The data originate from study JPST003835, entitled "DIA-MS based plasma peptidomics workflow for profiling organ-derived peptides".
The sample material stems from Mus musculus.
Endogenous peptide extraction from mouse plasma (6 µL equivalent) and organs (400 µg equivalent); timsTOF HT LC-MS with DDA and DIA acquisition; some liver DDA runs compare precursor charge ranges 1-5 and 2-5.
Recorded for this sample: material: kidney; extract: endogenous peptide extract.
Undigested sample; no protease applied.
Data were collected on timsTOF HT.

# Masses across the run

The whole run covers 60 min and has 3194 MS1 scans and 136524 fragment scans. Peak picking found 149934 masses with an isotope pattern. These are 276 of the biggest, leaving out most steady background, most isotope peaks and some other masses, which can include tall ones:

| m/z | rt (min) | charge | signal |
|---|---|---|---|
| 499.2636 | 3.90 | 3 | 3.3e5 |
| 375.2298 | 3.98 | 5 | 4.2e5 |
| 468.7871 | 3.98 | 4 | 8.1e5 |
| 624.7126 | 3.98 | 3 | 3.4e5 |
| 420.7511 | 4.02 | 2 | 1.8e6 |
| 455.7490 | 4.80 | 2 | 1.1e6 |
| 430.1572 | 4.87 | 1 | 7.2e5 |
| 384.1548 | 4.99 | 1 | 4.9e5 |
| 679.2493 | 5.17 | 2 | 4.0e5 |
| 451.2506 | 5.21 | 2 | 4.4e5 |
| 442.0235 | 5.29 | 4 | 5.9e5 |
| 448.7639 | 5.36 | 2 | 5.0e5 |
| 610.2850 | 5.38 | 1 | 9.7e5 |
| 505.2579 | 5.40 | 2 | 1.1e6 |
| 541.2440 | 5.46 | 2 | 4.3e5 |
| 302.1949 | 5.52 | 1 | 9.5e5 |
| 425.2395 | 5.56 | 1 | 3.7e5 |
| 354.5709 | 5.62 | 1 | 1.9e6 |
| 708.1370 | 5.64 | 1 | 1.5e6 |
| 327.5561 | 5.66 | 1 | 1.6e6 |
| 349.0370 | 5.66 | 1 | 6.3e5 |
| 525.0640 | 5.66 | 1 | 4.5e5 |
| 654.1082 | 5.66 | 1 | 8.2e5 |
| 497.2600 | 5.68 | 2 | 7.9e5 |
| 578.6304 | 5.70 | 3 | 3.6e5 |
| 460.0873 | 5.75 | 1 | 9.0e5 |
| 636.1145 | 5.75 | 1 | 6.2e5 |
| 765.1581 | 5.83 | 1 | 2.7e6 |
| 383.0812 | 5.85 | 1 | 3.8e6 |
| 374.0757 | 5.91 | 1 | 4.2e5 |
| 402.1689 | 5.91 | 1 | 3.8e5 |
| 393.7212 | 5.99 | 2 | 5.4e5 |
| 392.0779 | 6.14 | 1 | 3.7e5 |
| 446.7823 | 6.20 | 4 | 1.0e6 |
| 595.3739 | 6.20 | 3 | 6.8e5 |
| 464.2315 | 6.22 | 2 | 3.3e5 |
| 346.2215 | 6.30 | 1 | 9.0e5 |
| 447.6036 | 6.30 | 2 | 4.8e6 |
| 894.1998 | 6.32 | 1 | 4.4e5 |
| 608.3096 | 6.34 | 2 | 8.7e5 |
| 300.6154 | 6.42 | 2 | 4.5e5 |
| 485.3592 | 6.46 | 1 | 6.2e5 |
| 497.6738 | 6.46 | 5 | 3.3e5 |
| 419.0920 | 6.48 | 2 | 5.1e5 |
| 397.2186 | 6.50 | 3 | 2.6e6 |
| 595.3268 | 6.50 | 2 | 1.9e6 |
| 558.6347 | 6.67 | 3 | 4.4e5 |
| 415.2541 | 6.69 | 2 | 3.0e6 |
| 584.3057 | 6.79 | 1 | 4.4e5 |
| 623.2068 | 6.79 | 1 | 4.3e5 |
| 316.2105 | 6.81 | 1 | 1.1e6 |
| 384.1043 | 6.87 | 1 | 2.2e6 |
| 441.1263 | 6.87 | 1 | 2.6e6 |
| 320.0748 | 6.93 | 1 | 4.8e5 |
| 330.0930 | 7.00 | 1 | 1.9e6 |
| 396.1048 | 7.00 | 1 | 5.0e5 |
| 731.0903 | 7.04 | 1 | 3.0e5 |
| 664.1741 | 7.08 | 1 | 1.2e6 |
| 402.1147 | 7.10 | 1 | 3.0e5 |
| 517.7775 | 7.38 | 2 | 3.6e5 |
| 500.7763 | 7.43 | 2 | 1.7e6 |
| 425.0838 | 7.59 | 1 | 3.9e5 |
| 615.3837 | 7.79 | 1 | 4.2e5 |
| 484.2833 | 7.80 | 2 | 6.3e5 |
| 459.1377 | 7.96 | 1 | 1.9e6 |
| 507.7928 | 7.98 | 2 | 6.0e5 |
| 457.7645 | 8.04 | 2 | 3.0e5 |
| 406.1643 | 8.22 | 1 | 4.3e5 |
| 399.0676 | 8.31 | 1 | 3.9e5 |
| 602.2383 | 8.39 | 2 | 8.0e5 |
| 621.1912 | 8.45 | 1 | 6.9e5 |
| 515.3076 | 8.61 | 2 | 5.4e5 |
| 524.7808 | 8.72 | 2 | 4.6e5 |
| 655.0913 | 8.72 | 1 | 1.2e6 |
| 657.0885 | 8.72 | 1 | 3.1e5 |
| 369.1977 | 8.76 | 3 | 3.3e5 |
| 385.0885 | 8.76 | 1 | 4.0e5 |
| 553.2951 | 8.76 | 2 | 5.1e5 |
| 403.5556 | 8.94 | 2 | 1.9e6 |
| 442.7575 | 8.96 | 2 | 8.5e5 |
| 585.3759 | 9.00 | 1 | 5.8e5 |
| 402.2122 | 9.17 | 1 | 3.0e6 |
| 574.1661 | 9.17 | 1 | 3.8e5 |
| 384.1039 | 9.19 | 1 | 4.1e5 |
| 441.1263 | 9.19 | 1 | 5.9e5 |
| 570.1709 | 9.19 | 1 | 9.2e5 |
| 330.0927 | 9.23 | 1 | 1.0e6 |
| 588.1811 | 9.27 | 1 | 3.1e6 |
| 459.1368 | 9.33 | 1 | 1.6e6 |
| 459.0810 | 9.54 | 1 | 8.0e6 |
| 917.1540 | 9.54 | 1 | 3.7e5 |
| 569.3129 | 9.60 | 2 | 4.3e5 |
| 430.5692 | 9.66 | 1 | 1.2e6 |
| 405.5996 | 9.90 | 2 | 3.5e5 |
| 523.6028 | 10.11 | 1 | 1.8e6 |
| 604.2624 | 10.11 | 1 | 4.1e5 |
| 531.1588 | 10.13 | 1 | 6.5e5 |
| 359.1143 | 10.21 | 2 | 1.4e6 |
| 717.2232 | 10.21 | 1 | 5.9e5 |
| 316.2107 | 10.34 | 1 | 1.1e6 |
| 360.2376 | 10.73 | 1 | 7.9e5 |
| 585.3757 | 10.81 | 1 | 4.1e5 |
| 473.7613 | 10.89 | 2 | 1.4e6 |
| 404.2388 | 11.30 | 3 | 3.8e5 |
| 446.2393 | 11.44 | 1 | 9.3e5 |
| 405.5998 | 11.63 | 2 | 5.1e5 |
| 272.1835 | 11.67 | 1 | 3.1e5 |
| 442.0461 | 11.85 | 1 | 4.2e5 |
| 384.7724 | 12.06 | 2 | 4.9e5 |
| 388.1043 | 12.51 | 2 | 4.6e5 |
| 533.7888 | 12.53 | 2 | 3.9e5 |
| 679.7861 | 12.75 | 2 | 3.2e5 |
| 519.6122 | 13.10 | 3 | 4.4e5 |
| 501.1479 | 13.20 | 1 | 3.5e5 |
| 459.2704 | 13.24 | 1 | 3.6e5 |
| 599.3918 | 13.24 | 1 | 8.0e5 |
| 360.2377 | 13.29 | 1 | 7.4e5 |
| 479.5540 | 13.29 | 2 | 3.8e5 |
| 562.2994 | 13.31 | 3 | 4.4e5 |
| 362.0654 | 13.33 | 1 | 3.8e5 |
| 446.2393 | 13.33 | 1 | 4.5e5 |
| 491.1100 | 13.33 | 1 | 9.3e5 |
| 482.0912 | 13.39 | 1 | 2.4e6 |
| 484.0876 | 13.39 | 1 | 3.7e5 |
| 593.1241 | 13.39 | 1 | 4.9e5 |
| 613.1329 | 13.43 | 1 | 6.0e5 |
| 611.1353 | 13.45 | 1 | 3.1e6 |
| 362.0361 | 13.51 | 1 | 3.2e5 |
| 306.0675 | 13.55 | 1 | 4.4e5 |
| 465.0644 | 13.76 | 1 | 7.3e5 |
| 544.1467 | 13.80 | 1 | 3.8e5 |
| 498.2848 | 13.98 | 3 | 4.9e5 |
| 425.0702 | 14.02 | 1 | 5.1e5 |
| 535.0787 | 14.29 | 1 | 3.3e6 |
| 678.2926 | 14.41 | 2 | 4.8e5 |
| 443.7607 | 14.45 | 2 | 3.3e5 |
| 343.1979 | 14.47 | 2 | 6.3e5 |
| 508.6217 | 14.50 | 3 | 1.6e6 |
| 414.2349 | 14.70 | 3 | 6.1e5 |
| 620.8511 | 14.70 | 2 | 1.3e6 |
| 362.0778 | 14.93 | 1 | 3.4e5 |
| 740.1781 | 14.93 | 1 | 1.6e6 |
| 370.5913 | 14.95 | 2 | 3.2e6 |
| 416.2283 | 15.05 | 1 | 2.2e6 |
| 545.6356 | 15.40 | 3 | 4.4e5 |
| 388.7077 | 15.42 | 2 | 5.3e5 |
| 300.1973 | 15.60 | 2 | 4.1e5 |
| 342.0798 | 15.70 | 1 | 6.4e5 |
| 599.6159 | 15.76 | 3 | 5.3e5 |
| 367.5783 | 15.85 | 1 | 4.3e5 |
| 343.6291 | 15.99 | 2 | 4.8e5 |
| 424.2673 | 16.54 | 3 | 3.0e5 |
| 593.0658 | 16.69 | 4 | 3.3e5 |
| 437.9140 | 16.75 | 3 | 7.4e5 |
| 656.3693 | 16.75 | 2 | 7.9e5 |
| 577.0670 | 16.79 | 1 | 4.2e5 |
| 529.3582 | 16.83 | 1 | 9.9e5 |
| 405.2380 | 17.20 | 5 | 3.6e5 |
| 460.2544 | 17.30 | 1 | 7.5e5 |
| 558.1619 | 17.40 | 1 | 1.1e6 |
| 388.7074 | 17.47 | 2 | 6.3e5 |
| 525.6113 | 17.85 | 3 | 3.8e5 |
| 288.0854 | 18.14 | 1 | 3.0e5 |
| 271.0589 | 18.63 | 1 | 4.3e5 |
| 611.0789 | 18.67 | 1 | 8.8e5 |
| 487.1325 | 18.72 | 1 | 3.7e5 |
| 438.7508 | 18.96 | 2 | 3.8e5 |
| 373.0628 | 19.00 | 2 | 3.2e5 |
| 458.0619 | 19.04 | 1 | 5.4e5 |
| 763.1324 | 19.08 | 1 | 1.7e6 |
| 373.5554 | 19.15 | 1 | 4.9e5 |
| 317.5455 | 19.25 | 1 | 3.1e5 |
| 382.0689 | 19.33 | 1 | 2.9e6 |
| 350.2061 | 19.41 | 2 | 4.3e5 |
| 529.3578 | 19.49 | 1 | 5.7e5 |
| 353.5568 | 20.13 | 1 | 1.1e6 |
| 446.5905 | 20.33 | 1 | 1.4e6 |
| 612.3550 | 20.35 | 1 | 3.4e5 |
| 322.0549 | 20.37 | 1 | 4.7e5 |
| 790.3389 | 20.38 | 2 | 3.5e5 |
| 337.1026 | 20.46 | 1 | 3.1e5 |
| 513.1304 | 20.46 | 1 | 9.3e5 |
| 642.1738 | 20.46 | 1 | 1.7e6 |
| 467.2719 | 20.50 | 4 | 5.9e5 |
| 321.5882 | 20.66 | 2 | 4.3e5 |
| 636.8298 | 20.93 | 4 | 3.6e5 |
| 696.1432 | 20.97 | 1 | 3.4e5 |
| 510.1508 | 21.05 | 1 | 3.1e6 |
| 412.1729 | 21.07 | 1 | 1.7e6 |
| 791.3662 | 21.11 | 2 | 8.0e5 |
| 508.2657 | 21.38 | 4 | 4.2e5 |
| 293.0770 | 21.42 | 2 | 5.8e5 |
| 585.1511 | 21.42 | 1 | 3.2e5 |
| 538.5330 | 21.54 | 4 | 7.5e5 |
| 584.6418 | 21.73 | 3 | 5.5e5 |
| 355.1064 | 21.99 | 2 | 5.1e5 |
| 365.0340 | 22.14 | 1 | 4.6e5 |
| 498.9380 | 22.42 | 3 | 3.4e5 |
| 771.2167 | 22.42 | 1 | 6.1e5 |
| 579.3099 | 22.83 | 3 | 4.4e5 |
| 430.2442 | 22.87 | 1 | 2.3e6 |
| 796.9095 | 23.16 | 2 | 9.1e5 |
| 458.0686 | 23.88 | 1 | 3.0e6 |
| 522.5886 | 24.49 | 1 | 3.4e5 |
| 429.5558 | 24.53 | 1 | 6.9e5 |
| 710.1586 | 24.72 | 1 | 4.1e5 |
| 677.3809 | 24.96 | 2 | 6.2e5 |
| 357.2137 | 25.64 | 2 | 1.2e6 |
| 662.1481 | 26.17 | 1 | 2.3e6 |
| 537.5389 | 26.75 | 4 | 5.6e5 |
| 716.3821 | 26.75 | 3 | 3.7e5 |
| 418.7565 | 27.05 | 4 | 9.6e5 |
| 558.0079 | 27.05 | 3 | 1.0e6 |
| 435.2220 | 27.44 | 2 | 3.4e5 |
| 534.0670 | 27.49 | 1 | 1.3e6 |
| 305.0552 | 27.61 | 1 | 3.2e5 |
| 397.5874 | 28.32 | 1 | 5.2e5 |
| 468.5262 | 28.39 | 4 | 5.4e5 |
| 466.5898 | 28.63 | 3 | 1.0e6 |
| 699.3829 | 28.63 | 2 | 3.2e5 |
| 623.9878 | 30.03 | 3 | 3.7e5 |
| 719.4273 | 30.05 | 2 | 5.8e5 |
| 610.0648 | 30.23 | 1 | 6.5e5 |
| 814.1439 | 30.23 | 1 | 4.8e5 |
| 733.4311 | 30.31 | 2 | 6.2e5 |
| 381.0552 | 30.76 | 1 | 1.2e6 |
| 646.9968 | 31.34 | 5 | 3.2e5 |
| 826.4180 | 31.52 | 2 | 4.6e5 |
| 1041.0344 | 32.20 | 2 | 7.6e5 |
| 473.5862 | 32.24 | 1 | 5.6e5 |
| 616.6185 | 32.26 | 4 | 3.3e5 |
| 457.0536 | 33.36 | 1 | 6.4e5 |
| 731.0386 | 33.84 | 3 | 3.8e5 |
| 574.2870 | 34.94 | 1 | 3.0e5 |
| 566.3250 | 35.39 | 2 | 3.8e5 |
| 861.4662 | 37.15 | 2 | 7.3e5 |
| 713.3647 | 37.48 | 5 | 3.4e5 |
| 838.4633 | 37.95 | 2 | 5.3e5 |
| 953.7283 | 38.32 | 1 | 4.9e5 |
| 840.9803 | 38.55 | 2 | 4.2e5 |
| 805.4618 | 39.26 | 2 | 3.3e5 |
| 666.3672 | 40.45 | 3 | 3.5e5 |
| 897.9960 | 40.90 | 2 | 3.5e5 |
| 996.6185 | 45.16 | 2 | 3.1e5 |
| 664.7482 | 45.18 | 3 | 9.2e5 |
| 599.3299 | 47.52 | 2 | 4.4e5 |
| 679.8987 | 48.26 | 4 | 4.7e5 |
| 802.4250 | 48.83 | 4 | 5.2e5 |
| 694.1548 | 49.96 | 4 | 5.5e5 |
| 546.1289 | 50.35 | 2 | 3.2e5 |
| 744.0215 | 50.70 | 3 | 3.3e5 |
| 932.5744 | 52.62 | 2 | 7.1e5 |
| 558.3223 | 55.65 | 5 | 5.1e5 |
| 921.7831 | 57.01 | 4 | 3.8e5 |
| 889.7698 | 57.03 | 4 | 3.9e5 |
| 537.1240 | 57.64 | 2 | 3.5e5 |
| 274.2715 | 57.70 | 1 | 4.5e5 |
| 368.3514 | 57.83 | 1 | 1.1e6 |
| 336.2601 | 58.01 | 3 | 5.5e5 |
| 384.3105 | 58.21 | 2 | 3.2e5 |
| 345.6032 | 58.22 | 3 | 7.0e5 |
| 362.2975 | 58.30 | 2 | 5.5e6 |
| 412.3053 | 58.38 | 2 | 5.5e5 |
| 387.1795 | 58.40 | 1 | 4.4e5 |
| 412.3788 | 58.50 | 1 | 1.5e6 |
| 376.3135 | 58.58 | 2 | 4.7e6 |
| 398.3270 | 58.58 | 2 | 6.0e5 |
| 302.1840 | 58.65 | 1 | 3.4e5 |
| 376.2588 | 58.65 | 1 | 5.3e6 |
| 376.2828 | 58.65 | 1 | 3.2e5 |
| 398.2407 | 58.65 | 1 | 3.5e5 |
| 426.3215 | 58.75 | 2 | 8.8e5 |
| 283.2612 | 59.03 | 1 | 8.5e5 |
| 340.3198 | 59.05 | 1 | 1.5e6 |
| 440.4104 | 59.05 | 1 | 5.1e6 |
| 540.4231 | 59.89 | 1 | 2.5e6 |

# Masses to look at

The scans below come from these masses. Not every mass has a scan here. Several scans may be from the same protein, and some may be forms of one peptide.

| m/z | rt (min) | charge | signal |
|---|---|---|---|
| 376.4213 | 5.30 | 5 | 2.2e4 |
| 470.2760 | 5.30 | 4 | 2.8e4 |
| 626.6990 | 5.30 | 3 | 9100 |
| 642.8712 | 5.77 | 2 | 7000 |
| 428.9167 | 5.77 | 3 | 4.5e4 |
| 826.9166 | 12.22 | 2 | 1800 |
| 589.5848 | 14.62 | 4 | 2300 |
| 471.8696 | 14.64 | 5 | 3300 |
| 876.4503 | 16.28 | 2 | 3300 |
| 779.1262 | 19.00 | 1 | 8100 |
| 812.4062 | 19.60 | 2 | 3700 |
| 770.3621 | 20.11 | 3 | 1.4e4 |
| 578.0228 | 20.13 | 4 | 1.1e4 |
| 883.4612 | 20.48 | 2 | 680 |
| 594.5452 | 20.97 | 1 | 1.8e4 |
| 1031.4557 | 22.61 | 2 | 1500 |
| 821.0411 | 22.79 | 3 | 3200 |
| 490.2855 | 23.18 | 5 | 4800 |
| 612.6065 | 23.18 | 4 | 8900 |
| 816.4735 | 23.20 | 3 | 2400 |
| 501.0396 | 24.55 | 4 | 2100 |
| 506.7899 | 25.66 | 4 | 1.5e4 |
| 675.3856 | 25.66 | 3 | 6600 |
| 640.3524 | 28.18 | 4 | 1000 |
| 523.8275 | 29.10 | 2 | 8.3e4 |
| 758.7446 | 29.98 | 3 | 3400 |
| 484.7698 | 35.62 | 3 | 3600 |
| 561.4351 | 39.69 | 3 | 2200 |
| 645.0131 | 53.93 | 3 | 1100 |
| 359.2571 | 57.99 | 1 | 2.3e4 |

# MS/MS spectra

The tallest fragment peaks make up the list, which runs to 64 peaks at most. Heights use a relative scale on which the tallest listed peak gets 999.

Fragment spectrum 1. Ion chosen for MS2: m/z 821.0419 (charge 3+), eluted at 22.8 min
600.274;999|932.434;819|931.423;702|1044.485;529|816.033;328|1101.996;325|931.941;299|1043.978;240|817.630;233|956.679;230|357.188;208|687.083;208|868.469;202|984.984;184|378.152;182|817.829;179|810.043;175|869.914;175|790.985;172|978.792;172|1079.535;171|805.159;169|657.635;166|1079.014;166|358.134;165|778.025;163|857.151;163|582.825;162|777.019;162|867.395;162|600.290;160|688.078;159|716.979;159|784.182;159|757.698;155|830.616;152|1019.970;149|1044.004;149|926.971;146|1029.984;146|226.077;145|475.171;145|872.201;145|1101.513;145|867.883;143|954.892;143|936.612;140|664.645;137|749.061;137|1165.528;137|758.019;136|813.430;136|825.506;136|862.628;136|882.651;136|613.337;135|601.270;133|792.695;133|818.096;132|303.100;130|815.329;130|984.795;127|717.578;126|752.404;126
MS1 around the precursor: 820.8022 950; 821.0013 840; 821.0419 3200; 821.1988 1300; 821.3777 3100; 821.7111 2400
Plausible peptides:
1. [Acetyl]-MMTSVGTNRARGNWEQPQNQN: 90%
From: Ubiquitin-associated protein 2-like (Ubap2l, Q80X50)
Ions assigned: {"y5": 600.27, "b16^2+": 931.42, "b18^2+ isotope": 1044.49, "b18^2+": 1043.98, "a3": 378.15, "y19^2+": 1079.01, "y3-NH3": 358.13, "b15^2+": 867.40, "y18-NH3^2+": 1019.97, "b4-H2O": 475.17}

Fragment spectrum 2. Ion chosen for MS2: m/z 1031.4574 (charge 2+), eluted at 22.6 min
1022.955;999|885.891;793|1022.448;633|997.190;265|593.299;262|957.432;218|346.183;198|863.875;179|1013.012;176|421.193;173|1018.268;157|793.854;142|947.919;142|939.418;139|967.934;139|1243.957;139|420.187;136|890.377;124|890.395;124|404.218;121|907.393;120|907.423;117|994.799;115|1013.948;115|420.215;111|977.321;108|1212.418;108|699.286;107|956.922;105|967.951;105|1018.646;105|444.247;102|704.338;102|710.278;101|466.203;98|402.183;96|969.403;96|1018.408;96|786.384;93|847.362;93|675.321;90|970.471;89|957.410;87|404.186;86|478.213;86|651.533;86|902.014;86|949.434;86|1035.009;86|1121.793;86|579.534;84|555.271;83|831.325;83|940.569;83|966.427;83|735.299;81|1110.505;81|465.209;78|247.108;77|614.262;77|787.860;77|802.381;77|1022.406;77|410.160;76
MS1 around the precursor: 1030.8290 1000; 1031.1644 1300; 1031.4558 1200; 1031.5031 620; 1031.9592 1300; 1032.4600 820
Plausible peptides:
1. QYQGPTGDSSATFEKESVM: 99%
From: Neutral amino acid transporter B(0) (Slc1a5, P51912)
Ions assigned: {"p-NH3^2+": 1022.96, "y17^2+": 885.89, "p-H2O^2+": 1022.45, "y5": 593.30, "b18^2+ isotope": 957.43, "b16^2+": 863.88, "b18-H2O^2+": 947.92, "b3": 420.19, "b17^2+": 907.39, "b18^2+": 956.92, "internal KESV": 444.25, "y6-H2O": 704.34, "b3-H2O": 402.18, "b8": 847.36, "b6": 675.32, "y8": 970.47, "y10-H2O": 1110.51, "y4": 465.21}

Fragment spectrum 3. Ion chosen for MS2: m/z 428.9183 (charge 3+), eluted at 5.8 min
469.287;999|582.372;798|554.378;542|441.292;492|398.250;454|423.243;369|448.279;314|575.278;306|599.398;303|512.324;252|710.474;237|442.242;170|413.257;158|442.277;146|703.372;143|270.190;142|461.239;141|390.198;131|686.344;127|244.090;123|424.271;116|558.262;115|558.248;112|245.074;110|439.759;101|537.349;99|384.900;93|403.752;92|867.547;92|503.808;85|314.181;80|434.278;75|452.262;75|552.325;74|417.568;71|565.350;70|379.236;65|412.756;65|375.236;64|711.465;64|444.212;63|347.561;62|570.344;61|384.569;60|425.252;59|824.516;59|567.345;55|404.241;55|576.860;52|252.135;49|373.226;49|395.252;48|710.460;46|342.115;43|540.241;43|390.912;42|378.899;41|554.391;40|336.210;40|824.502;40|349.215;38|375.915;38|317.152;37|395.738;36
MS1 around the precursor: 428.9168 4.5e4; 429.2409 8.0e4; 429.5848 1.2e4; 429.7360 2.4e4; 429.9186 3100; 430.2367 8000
Plausible peptides:
1. RLQALKNAKQD: 99%
From: CAAX prenyl protease 1 homolog (Zmpste24, Q80W54)
Ions assigned: {"b4": 469.29, "b5": 582.37, "a5": 554.38, "a4": 441.29, "b3": 398.25, "p-NH3^3+": 423.24, "b8^2+": 448.28, "y5": 575.28, "b9^2+": 512.32, "b6": 710.47, "internal NAKQ": 442.24, "internal KNAK": 442.28, "y6": 703.37, "b2": 270.19, "y4": 461.24, "y3": 390.20, "y6-NH3": 686.34, "y2-H2O": 244.09, "y5-NH3": 558.25, "y2-NH3": 245.07, "b8-NH3^2+": 439.76, "b7-H2O^2+": 403.75, "b9-NH3^2+": 503.81, "internal KNA": 314.18, "b4-NH3": 452.26, "b5-NH3": 565.35, "b7^2+": 412.76, "y4-NH3": 444.21, "b7": 824.52, "b10-H2O^2+": 567.35, "b7-NH3^2+": 404.24}

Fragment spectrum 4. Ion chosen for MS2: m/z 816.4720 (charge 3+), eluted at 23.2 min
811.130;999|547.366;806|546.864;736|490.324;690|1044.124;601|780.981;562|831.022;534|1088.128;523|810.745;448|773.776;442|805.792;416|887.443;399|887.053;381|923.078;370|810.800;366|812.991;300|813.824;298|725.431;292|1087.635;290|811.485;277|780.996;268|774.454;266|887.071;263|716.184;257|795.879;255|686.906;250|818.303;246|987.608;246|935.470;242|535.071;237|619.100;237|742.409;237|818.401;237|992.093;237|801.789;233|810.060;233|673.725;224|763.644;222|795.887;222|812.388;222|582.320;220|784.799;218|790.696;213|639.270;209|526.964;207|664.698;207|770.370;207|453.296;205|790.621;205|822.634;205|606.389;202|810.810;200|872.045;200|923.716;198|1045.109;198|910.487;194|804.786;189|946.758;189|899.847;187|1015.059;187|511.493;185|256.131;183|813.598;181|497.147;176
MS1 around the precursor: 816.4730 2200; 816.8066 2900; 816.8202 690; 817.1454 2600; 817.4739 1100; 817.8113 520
Plausible peptides:
1. SSVSNEALVPKQDLPQIKRPLK: 90%
From: Required for meiotic nuclear division protein 1 homolog (Rmnd1, Q8CI78)
Ions assigned: {"p-NH3^3+ isotope": 811.13, "y9^2+ isotope": 547.37, "y9^2+": 546.86, "y8^2+": 490.32, "y18^2+": 1044.12, "y13^2+": 780.98, "y19^2+ isotope": 1088.13, "b9": 887.44, "y15^2+": 887.05, "p-NH3^3+": 810.80, "y19^2+": 1087.64, "internal PKQDL": 582.32, "b8-H2O": 770.37, "b3-H2O": 256.13}

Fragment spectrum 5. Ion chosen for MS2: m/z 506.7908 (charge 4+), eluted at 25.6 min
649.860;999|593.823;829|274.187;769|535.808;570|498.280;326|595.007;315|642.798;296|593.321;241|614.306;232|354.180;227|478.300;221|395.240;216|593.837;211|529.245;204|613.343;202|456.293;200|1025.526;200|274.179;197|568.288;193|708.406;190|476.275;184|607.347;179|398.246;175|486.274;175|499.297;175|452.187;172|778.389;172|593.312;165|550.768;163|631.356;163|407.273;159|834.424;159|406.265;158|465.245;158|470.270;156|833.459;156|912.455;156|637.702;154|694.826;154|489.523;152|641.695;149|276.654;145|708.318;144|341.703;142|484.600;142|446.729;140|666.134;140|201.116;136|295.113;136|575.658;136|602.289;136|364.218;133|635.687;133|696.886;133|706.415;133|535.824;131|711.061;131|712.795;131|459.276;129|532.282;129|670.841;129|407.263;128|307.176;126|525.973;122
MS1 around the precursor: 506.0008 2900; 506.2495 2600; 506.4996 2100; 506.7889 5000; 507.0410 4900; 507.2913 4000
Plausible peptides:
1. NKGAKNILDVARQLNDVR: 99%
From: Porphobilinogen deaminase (Hmbs, P22907)
Ions assigned: {"y11^2+": 649.86, "y2": 274.19, "y9^2+": 535.81, "y10^2+": 593.32, "b4-NH3": 354.18, "b6": 613.34, "b7-H2O": 708.41, "y8^2+": 486.27, "b5": 499.30, "b13^3+": 470.27, "y15^3+": 575.66, "y12^2+": 706.42, "b6^2+": 307.18}

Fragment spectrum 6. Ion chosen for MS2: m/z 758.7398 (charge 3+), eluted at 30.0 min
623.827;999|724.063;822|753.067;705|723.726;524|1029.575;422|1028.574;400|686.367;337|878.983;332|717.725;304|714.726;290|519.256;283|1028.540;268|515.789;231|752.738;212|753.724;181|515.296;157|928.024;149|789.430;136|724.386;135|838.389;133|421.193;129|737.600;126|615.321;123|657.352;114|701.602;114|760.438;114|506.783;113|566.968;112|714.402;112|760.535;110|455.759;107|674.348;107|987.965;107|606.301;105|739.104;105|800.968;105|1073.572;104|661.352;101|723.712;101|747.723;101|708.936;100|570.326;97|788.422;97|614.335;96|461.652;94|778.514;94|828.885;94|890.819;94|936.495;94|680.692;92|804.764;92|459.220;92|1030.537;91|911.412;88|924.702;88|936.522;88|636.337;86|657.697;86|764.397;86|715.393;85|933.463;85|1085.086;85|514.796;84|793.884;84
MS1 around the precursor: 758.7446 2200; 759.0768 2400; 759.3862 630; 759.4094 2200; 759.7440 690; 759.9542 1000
Plausible peptides:
1. KFQDLGVKNSEPAARLVDSLS: 90%
From: Septin-9 (Septin9, Q80UG5)
Ions assigned: {"b11^2+": 623.83, "p-NH3^3+": 753.07, "y10 isotope": 1029.58, "y10": 1028.57, "b4": 519.26, "b19^2+": 1028.54, "b9^2+": 515.79, "p-H2O^3+": 752.74, "y4": 421.19, "b5-NH3": 615.32, "a7": 760.44, "b9-H2O^2+": 506.78, "y20^2+": 1073.57, "b7": 788.42, "b5-H2O": 614.34, "internal KNSE": 459.22, "b20^2+": 1085.09, "y10^2+": 514.80}

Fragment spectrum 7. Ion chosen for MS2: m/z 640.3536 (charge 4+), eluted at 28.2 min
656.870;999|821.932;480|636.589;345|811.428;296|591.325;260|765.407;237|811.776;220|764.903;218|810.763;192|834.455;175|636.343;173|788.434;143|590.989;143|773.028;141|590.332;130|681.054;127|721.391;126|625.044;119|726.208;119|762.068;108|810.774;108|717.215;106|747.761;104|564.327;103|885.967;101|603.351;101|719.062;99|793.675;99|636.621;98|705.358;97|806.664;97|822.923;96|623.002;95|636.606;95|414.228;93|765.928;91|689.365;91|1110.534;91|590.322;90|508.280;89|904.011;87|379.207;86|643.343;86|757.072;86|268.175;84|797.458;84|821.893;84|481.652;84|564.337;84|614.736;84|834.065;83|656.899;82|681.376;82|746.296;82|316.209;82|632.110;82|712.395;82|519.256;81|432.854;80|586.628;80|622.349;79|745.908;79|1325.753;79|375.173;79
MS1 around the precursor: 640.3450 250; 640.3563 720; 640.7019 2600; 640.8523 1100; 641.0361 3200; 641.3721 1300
Plausible peptides:
1. KFQDLGVKNSEPAARLVDSLSQR: 90%
From: Septin-9 (Septin9, Q80UG5)
Ions assigned: {"y12^2+": 656.87, "y15^2+": 821.93, "y16^3+ isotope": 591.33, "y14^2+ isotope": 765.41, "y14^2+": 764.90, "y22^3+": 810.76, "b7": 788.43, "y16^3+": 590.99, "y13^2+": 721.39, "y16^2+": 885.97, "y20^3+": 719.06, "y6": 705.36, "b6": 689.37, "y5": 590.32, "y13-H2O^2+": 712.40, "b4": 519.26}

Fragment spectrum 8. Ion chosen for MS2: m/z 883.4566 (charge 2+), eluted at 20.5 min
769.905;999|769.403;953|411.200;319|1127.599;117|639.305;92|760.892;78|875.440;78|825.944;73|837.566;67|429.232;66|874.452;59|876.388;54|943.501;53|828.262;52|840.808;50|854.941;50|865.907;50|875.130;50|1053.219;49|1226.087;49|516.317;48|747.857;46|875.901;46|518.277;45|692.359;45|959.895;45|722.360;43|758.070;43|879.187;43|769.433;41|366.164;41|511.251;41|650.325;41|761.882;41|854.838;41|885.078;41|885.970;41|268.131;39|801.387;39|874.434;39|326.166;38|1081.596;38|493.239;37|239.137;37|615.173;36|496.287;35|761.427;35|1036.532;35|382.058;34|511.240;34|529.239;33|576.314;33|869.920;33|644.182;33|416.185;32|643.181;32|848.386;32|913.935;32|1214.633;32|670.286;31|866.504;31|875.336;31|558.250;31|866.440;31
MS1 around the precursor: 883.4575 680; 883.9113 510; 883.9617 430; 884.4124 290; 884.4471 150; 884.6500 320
Plausible peptides:
1. DLPGQQPVSEQAQQKL: 90%
From: Alpha-2-antiplasmin (Serpinf2, Q61247)
Ions assigned: {"y14^2+ isotope": 769.91, "y14^2+": 769.40, "internal PGQQ": 411.20, "y10": 1127.60, "b6": 639.31, "y14-NH3^2+": 760.89, "y15^2+": 825.94, "p-H2O^2+": 874.45, "y4": 516.32, "y12^2+": 692.36, "b5": 511.25, "b3": 326.17, "b5-H2O": 493.24}

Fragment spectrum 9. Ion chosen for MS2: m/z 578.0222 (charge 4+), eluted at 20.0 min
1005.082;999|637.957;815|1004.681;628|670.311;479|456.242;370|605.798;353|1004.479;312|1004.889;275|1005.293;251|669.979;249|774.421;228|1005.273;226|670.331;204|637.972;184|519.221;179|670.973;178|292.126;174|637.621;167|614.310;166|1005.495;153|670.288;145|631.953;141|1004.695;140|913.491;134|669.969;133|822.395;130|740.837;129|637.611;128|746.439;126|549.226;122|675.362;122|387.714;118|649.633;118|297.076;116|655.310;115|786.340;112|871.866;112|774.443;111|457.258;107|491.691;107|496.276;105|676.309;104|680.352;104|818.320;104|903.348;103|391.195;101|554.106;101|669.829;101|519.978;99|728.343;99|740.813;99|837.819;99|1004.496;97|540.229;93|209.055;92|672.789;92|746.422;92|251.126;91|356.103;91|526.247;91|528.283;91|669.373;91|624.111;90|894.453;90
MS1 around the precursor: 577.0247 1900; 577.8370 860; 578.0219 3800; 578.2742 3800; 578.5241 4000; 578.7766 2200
Plausible peptides:
1. RTAQAFVHPSDQDEGRDPPW: 99%
From: tRNA (guanine(6)-N(2))-methyltransferase THUMP3 (Thumpd3, P97770)
Ions assigned: {"b18^3+ isotope": 670.31, "b8^2+": 456.24, "b11^2+": 605.80, "b18^2+": 1004.48, "b18^3+": 669.98, "b7": 774.42, "y5": 670.33, "b17^3+": 637.62, "b6": 675.36, "b7^2+": 387.71, "b4": 457.26, "b12^2+": 669.83, "b5": 528.28, "b8-NH3": 894.45}

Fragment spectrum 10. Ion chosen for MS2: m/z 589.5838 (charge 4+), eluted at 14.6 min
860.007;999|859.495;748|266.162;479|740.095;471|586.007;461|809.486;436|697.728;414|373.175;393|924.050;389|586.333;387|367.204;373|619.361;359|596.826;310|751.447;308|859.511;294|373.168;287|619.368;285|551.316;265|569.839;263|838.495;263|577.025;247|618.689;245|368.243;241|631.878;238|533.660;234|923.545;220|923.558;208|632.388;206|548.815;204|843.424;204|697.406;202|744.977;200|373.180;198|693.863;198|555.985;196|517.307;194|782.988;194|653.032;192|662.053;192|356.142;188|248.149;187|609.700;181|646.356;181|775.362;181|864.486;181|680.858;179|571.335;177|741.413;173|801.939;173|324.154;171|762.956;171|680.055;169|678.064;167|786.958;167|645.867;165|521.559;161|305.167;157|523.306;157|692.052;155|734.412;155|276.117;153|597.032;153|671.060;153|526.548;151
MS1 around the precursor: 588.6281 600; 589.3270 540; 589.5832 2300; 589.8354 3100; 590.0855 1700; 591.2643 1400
Plausible peptides:
1. HKTPEPVPRRTEITIVKPQE: 90%
From: Septin-9 (Septin9, Q80UG5)
Ions assigned: {"b2": 266.16, "y19^3+": 740.10, "b15^3+": 586.01, "y3": 373.18, "b3": 367.20, "y14^3+": 555.99, "y3-NH3": 356.14, "b2-H2O": 248.15, "y2": 276.12}

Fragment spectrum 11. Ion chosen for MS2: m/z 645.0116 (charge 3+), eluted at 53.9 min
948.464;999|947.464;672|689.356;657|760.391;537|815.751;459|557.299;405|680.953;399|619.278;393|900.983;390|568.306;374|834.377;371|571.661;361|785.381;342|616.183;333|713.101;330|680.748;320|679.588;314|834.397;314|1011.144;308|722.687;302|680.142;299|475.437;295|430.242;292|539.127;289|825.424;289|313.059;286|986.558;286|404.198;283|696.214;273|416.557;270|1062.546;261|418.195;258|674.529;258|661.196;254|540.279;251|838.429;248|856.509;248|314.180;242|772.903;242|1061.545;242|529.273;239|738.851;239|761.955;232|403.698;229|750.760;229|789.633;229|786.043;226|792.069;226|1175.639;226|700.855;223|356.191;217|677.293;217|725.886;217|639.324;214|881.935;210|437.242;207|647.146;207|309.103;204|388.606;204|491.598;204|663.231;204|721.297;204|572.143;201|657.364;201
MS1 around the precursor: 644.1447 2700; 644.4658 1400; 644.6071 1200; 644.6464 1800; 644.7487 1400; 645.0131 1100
Plausible peptides:
1. [Acetyl]-MDFREILLIASKGQGVN: 90%
From: Protein SPT2 homolog (Spty2d1, Q68FG3)
Ions assigned: {"b7": 947.46, "y7": 689.36, "y8": 760.39, "b16^2+": 900.98, "b6": 834.38, "y10": 986.56, "y9^2+": 437.24, "b5": 721.30}

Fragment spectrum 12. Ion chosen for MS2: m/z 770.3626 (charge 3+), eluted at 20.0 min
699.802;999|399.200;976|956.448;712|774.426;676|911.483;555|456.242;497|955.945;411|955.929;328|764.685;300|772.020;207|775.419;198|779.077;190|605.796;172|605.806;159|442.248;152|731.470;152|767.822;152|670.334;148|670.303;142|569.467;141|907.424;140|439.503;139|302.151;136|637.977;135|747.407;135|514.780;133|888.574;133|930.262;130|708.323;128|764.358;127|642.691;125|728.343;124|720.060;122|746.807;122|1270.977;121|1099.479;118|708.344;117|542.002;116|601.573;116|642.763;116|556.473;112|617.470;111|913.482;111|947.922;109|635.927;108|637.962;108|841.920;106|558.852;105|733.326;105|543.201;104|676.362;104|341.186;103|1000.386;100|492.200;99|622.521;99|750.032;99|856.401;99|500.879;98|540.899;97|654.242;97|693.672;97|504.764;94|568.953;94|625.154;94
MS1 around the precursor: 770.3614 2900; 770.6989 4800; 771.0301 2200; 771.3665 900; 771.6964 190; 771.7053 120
The same neutral mass as scan 9, in a different charge state and at about the same time. The peaks in common include scan 9's b7, b8^2+, b11^2+ and y5.
Plausible peptides:
1. RTAQAFVHPSDQDEGRDPPW: 90%
From: tRNA (guanine(6)-N(2))-methyltransferase THUMP3 (Thumpd3, P97770)
Ions assigned: {"y12^2+": 699.80, "y3": 399.20, "b17^2+ isotope": 956.45, "b7": 774.43, "b8": 911.48, "b8^2+": 456.24, "b17^2+": 955.95, "p-NH3^3+": 764.69, "b11^2+": 605.81, "y5": 670.33, "y2": 302.15, "p-H2O^3+": 764.36, "y9": 1099.48, "y11-NH3^2+": 642.76, "y7": 856.40, "b9^2+": 504.76}

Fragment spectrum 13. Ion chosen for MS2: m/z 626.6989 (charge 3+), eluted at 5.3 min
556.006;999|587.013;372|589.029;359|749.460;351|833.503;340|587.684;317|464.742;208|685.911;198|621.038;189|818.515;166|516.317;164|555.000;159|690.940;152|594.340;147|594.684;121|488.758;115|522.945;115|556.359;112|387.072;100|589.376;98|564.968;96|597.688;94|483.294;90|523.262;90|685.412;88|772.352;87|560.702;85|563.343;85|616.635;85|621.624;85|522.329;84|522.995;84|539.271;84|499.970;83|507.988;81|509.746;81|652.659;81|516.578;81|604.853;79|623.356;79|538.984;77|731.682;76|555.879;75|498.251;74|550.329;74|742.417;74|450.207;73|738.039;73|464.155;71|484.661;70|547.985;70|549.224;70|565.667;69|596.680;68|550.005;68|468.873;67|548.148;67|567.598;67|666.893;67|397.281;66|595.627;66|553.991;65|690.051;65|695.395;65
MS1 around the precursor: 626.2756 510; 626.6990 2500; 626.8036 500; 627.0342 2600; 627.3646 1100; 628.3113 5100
Plausible peptides:
1. PDPAKSAPAPKKGSKKAVT: 90%
From: Histone H2B type 2-B (H2bc18, Q64525)
Ions assigned: {"y17^3+": 556.01, "y15^2+": 749.46, "y17^2+": 833.50, "y8": 818.52, "y14^2+": 685.41, "y10^2+": 522.33, "b13^2+": 623.36}

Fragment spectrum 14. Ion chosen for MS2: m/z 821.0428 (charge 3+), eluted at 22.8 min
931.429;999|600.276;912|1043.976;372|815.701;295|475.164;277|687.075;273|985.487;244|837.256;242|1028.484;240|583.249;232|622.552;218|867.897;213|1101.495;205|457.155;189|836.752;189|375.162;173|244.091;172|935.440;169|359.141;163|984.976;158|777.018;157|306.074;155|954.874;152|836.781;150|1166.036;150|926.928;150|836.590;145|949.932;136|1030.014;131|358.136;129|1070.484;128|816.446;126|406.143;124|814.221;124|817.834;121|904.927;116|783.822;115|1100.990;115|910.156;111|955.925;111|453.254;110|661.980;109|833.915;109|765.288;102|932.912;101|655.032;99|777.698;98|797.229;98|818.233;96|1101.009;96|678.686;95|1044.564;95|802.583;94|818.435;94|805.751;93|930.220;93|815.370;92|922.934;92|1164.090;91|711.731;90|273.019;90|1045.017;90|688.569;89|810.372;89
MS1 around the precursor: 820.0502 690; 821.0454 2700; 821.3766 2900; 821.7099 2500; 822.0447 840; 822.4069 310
Same precursor as scan 1 and at about the same time. Recurring here: scan 1's b16^2+, b18^2+ and y5.
Plausible peptides:
1. [Acetyl]-MMTSVGTNRARGNWEQPQNQN: 90%
From: Ubiquitin-associated protein 2-like (Ubap2l, Q80X50)
Ions assigned: {"b16^2+": 931.43, "y5": 600.28, "b18^2+": 1043.98, "b4-H2O": 475.16, "y17^2+ isotope": 985.49, "y18^2+": 1028.48, "y5-NH3": 583.25, "y3": 375.16, "y2-NH3": 244.09, "y16^2+": 935.44, "y17^2+": 984.98, "y16-NH3^2+": 926.93, "y3-NH3": 358.14, "y19-NH3^2+": 1070.48, "b3": 406.14, "b19^2+": 1101.01, "p-NH3^3+": 815.37}

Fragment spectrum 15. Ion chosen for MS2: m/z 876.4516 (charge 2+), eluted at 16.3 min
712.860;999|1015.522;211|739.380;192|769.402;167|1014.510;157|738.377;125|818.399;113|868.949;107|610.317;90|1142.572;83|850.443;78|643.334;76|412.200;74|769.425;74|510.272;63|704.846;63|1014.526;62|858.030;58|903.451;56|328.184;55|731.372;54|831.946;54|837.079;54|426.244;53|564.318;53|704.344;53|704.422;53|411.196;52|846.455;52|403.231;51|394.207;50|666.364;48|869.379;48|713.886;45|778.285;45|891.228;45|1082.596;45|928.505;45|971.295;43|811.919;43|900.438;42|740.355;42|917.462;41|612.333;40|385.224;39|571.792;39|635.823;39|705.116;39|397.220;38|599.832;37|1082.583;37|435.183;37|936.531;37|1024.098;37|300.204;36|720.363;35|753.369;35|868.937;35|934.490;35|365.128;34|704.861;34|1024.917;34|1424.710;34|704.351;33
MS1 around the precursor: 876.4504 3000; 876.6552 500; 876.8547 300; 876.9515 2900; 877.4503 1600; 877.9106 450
Plausible peptides:
1. VDLPGQQPVSEQAQQK: 99%
From: Alpha-2-antiplasmin (Serpinf2, Q61247)
Ions assigned: {"y13^2+": 712.86, "y14^2+": 769.40, "b7": 738.38, "y7": 818.40, "b6": 610.32, "y10": 1142.57, "y13-NH3^2+ isotope": 704.85, "y9": 1014.53, "b3": 328.18, "y6": 731.37, "y13-NH3^2+": 704.34, "internal PGQQ": 411.20, "y3": 403.23, "y8-NH3": 900.44, "y8": 917.46, "y10^2+": 571.79, "y11^2+": 635.82, "b7-H2O": 720.36, "b9": 934.49, "y13": 1424.71}

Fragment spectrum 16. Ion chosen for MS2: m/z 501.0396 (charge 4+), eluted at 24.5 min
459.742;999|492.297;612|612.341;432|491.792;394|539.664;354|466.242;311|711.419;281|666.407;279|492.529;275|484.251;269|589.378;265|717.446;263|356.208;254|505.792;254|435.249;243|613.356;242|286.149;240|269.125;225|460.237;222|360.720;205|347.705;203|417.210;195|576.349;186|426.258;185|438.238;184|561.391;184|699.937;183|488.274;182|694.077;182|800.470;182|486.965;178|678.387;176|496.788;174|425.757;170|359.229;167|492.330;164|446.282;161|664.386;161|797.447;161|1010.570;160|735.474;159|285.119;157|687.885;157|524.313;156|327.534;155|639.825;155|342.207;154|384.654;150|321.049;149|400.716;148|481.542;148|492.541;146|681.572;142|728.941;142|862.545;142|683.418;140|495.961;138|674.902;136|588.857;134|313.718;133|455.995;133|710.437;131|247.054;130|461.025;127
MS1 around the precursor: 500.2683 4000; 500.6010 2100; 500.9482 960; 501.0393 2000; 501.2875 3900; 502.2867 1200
Plausible peptides:
1. ERPTKVWLPKLHLQQQ: 90%
From: Alpha-2-antiplasmin (Serpinf2, Q61247)
Ions assigned: {"b5": 612.34, "b4-H2O": 466.24, "b6": 711.42, "b11-NH3^2+": 666.41, "b4": 484.25, "internal PKLHL": 589.38, "b6^2+": 356.21, "b8^2+": 505.79, "b2": 286.15, "b2-NH3": 269.13, "b14^3+": 576.35, "p-NH3^4+": 496.79, "internal KLHL": 492.33, "b8": 1010.57, "a6": 683.42, "b12^3+": 495.96, "b11^2+": 674.90}

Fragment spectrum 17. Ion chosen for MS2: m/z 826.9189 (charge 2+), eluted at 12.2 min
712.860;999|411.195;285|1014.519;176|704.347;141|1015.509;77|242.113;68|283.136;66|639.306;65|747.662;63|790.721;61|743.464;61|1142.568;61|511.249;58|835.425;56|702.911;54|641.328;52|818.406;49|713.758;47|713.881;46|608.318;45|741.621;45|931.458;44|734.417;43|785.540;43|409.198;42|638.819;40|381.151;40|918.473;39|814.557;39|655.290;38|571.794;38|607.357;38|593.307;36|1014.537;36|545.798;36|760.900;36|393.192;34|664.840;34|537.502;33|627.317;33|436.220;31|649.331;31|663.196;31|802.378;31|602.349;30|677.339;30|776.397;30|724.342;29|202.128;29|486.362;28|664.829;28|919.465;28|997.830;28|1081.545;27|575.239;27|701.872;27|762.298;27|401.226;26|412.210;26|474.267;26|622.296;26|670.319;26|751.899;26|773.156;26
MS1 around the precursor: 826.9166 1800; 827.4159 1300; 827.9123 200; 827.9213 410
Relative to scan 15, this peptide measures about 99.07 Da lighter. Recurring here: scan 15's y7, y9, y10, y10^2+ and y13^2+. Moved by the same mass: scan 15's b6 to 511.25 (b5 here), b7 to 639.31 (b6 here), b9 to 835.43 (b8 here).
Plausible peptides:
1. DLPGQQPVSEQAQQK: 90%
From: Alpha-2-antiplasmin (Serpinf2, Q61247)
Ions assigned: {"y13^2+": 712.86, "internal PGQQ": 411.20, "y9": 1014.52, "y13-NH3^2+": 704.35, "b6": 639.31, "y10": 1142.57, "b5": 511.25, "b8": 835.43, "y7": 818.41, "y10^2+": 571.79, "y14-NH3^2+": 760.90, "y11-NH3^2+": 627.32, "y4": 474.27}

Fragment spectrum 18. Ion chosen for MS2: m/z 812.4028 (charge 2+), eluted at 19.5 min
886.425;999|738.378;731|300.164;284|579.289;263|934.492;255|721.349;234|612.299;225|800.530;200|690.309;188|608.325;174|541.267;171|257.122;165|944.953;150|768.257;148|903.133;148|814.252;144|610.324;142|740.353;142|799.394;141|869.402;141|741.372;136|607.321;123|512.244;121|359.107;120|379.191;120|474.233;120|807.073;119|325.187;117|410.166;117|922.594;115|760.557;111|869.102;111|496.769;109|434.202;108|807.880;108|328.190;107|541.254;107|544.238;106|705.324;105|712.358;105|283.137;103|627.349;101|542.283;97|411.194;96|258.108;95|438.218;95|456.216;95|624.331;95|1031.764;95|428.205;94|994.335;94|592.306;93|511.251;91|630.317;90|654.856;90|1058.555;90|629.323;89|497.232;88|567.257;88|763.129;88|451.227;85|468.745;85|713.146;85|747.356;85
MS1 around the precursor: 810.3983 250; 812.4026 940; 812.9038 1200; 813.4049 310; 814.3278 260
Relative to scan 15, this peptide measures about 128.10 Da lighter. The peaks in common include scan 15's b3, b6, b7 and b9. Shifted by that mass: scan 15's y7 to 690.31 (y6 here), y9 to 886.43 (y8 here).
Plausible peptides:
1. VDLPGQQPVSEQAQQ: 90%
From: Alpha-2-antiplasmin (Serpinf2, Q61247)
Ions assigned: {"y8": 886.43, "b7": 738.38, "b9": 934.49, "b7-NH3": 721.35, "internal PVSEQA": 612.30, "y6": 690.31, "internal PVSEQ": 541.27, "b6": 610.32, "y8-NH3": 869.40, "internal PGQQPV": 607.32, "y4": 474.23, "internal QPV": 325.19, "b3": 328.19, "y2-NH3": 258.11, "b6-H2O": 592.31}

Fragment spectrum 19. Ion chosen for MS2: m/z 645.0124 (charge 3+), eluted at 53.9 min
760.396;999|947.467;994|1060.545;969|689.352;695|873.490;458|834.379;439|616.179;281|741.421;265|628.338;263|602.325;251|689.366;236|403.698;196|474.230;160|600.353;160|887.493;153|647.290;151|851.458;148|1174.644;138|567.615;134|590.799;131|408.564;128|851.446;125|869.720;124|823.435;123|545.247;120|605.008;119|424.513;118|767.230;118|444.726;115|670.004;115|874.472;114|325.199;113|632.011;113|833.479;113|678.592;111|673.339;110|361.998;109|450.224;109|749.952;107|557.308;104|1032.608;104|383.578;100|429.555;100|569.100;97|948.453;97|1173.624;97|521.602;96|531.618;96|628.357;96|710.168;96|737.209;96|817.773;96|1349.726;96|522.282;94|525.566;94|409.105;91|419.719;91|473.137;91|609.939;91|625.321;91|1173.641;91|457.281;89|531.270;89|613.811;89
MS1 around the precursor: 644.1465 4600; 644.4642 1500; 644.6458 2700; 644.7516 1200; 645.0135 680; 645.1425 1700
The same precursor as scan 11 and at about the same time. Shared peaks include scan 11's b6, b7, y7 and y8.
Plausible peptides:
1. [Acetyl]-MDFREILLIASKGQGVN: 99%
From: Protein SPT2 homolog (Spty2d1, Q68FG3)
Ions assigned: {"y8": 760.40, "b7": 947.47, "b8": 1060.55, "y7": 689.35, "y9": 873.49, "b6": 834.38, "y6": 602.33, "y5": 474.23, "b15^2+": 851.46, "b9": 1173.64}

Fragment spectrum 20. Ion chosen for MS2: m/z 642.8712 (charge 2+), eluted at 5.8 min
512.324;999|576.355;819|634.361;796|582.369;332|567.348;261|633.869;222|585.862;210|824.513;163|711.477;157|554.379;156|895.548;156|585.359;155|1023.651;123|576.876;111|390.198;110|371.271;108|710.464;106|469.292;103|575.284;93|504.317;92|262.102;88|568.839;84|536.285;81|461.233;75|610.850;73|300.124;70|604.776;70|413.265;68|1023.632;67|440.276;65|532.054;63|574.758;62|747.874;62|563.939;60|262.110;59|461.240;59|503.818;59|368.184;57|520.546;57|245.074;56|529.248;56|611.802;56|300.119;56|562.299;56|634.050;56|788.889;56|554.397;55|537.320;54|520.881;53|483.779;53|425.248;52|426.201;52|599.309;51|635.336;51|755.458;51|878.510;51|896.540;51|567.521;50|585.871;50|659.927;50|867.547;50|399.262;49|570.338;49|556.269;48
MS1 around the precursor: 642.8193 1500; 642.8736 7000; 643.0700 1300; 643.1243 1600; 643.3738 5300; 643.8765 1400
Same neutral mass as scan 3, at another charge and at about the same time. Recurring here: that scan's b4, b5, b6, b7, b9^2+, y3, y4 and y5.
Plausible peptides:
1. RLQALKNAKQD: 99%
From: CAAX prenyl protease 1 homolog (Zmpste24, Q80W54)
Ions assigned: {"b9^2+": 512.32, "b10^2+": 576.36, "p-NH3^2+": 634.36, "b5": 582.37, "b10-H2O^2+": 567.35, "p-H2O^2+": 633.87, "b7": 824.51, "a5": 554.38, "b8": 895.55, "b9": 1023.65, "y3": 390.20, "b6": 710.46, "b4": 469.29, "y5": 575.28, "y2": 262.10, "y4": 461.23, "b9-NH3^2+": 503.82, "y2-NH3": 245.07, "b8-NH3": 878.51, "a8": 867.55}

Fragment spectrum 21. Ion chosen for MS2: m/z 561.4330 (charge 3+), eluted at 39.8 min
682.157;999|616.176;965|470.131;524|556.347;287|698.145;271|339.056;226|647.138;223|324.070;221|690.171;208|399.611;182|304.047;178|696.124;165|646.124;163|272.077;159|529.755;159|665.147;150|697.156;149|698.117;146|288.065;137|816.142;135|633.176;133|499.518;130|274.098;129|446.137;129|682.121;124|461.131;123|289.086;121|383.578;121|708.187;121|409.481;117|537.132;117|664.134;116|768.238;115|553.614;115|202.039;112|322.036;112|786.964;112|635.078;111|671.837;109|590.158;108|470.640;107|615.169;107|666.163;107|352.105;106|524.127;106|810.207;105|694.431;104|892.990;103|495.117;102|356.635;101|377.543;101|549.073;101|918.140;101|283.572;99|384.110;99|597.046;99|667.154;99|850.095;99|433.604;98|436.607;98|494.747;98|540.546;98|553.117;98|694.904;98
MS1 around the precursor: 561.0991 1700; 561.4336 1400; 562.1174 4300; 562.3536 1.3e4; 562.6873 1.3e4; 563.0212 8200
Plausible peptides: unidentified

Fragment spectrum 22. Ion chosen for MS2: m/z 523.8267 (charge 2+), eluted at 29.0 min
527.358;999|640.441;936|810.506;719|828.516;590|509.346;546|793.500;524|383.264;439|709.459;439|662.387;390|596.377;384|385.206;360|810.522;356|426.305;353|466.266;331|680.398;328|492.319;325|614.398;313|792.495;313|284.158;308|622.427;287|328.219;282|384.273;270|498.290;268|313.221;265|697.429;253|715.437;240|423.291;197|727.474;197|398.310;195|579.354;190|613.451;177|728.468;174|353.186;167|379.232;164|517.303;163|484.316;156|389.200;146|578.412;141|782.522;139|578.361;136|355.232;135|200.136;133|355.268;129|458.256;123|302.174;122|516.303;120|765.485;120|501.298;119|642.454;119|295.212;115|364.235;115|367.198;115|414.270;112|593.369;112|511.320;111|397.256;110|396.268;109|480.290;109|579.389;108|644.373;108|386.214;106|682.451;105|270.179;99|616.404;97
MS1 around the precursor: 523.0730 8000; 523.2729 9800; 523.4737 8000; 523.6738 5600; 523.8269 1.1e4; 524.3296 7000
Plausible peptides:
1. AKILTISTLS: 99%
From: UDP-glucuronosyltransferase 3A1 (Ugt3a1, Q3UP75) (or a close relative)
Ions assigned: {"b5": 527.36, "b6": 640.44, "b8-H2O": 810.51, "b8": 828.52, "b5-H2O": 509.35, "b7-H2O": 709.46, "b4": 426.31, "b6-H2O": 622.43, "internal ILT": 328.22, "b3": 313.22, "b7": 727.47, "a4": 398.31, "y4-H2O": 389.20, "b7-H2O^2+": 355.23, "b2": 200.14, "internal KIL": 355.27, "y3-H2O": 302.17, "b3-H2O": 295.21, "b7^2+": 364.24}

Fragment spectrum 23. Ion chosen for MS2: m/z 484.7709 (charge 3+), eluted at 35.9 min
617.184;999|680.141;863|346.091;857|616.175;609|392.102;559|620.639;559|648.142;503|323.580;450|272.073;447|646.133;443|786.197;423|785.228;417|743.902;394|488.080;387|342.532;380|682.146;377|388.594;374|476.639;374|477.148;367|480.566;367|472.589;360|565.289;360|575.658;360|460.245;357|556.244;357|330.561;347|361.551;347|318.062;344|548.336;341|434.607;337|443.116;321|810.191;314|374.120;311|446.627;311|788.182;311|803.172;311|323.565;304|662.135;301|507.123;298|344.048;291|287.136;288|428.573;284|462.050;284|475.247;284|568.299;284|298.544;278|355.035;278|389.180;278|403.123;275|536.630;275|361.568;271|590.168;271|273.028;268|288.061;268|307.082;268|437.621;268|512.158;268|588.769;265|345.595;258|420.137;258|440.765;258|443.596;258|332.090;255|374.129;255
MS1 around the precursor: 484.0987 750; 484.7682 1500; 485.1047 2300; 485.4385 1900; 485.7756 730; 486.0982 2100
Plausible peptides: no confident match

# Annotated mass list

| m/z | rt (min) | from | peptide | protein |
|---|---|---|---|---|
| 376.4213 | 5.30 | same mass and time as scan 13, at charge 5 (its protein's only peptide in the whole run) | PDPAKSAPAPKKGSKKAVT | H2bc18 (rests on one peptide) |
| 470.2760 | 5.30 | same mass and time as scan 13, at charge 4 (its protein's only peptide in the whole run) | PDPAKSAPAPKKGSKKAVT | H2bc18 (rests on one peptide) |
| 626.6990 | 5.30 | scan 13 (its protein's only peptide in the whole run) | PDPAKSAPAPKKGSKKAVT | H2bc18 (rests on one peptide) |
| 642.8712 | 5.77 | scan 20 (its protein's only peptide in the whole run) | RLQALKNAKQD | Zmpste24 (rests on one peptide) |
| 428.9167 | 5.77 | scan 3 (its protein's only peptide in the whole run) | RLQALKNAKQD | Zmpste24 (rests on one peptide) |
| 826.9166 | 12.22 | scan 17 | DLPGQQPVSEQAQQK | Serpinf2 |
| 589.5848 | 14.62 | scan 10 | HKTPEPVPRRTEITIVKPQE | Septin9 |
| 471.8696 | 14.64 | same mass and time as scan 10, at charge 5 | HKTPEPVPRRTEITIVKPQE | Septin9 |
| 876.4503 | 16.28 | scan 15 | VDLPGQQPVSEQAQQK | Serpinf2 |
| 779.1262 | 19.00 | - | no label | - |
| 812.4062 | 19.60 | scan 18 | VDLPGQQPVSEQAQQ | Serpinf2 |
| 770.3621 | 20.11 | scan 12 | RTAQAFVHPSDQDEGRDPPW | Thumpd3 |
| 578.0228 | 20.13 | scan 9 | RTAQAFVHPSDQDEGRDPPW | Thumpd3 |
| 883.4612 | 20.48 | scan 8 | DLPGQQPVSEQAQQKL | Serpinf2 |
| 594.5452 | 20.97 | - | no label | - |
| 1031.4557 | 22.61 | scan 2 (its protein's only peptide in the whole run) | QYQGPTGDSSATFEKESVM | Slc1a5 (rests on one peptide) |
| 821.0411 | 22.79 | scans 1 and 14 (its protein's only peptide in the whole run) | [Acetyl]-MMTSVGTNRARGNWEQPQNQN | Ubap2l (rests on one peptide) |
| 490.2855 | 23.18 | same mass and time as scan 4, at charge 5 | SSVSNEALVPKQDLPQIKRPLK | Rmnd1 |
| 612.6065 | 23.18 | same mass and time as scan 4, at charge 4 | SSVSNEALVPKQDLPQIKRPLK | Rmnd1 |
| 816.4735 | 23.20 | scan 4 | SSVSNEALVPKQDLPQIKRPLK | Rmnd1 |
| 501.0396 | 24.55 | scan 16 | ERPTKVWLPKLHLQQQ | Serpinf2 |
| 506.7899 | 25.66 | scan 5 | NKGAKNILDVARQLNDVR | Hmbs |
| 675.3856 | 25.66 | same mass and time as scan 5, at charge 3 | NKGAKNILDVARQLNDVR | Hmbs |
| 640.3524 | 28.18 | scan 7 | KFQDLGVKNSEPAARLVDSLSQR | Septin9 |
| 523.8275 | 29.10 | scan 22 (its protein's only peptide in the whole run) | AKILTISTLS | Ugt3a1 (or a close relative) (rests on one peptide) |
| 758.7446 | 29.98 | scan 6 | KFQDLGVKNSEPAARLVDSLS | Septin9 |
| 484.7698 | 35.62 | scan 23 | no label | - |
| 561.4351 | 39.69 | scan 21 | no label | - |
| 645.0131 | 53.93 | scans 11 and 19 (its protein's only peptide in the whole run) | [Acetyl]-MDFREILLIASKGQGVN | Spty2d1 (rests on one peptide) |
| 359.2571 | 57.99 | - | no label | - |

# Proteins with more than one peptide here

- Scans 6, 7 and 10: 3 peptides of Septin-9 (Septin9, Q80UG5). These scans cover residues 62-84 and 141-160 of its 583 residues.
- Scans 8, 15, 16, 17 and 18: 5 peptides of Alpha-2-antiplasmin (Serpinf2, Q61247). These scans cover residues 28-44 and 329-344 of its 491 residues.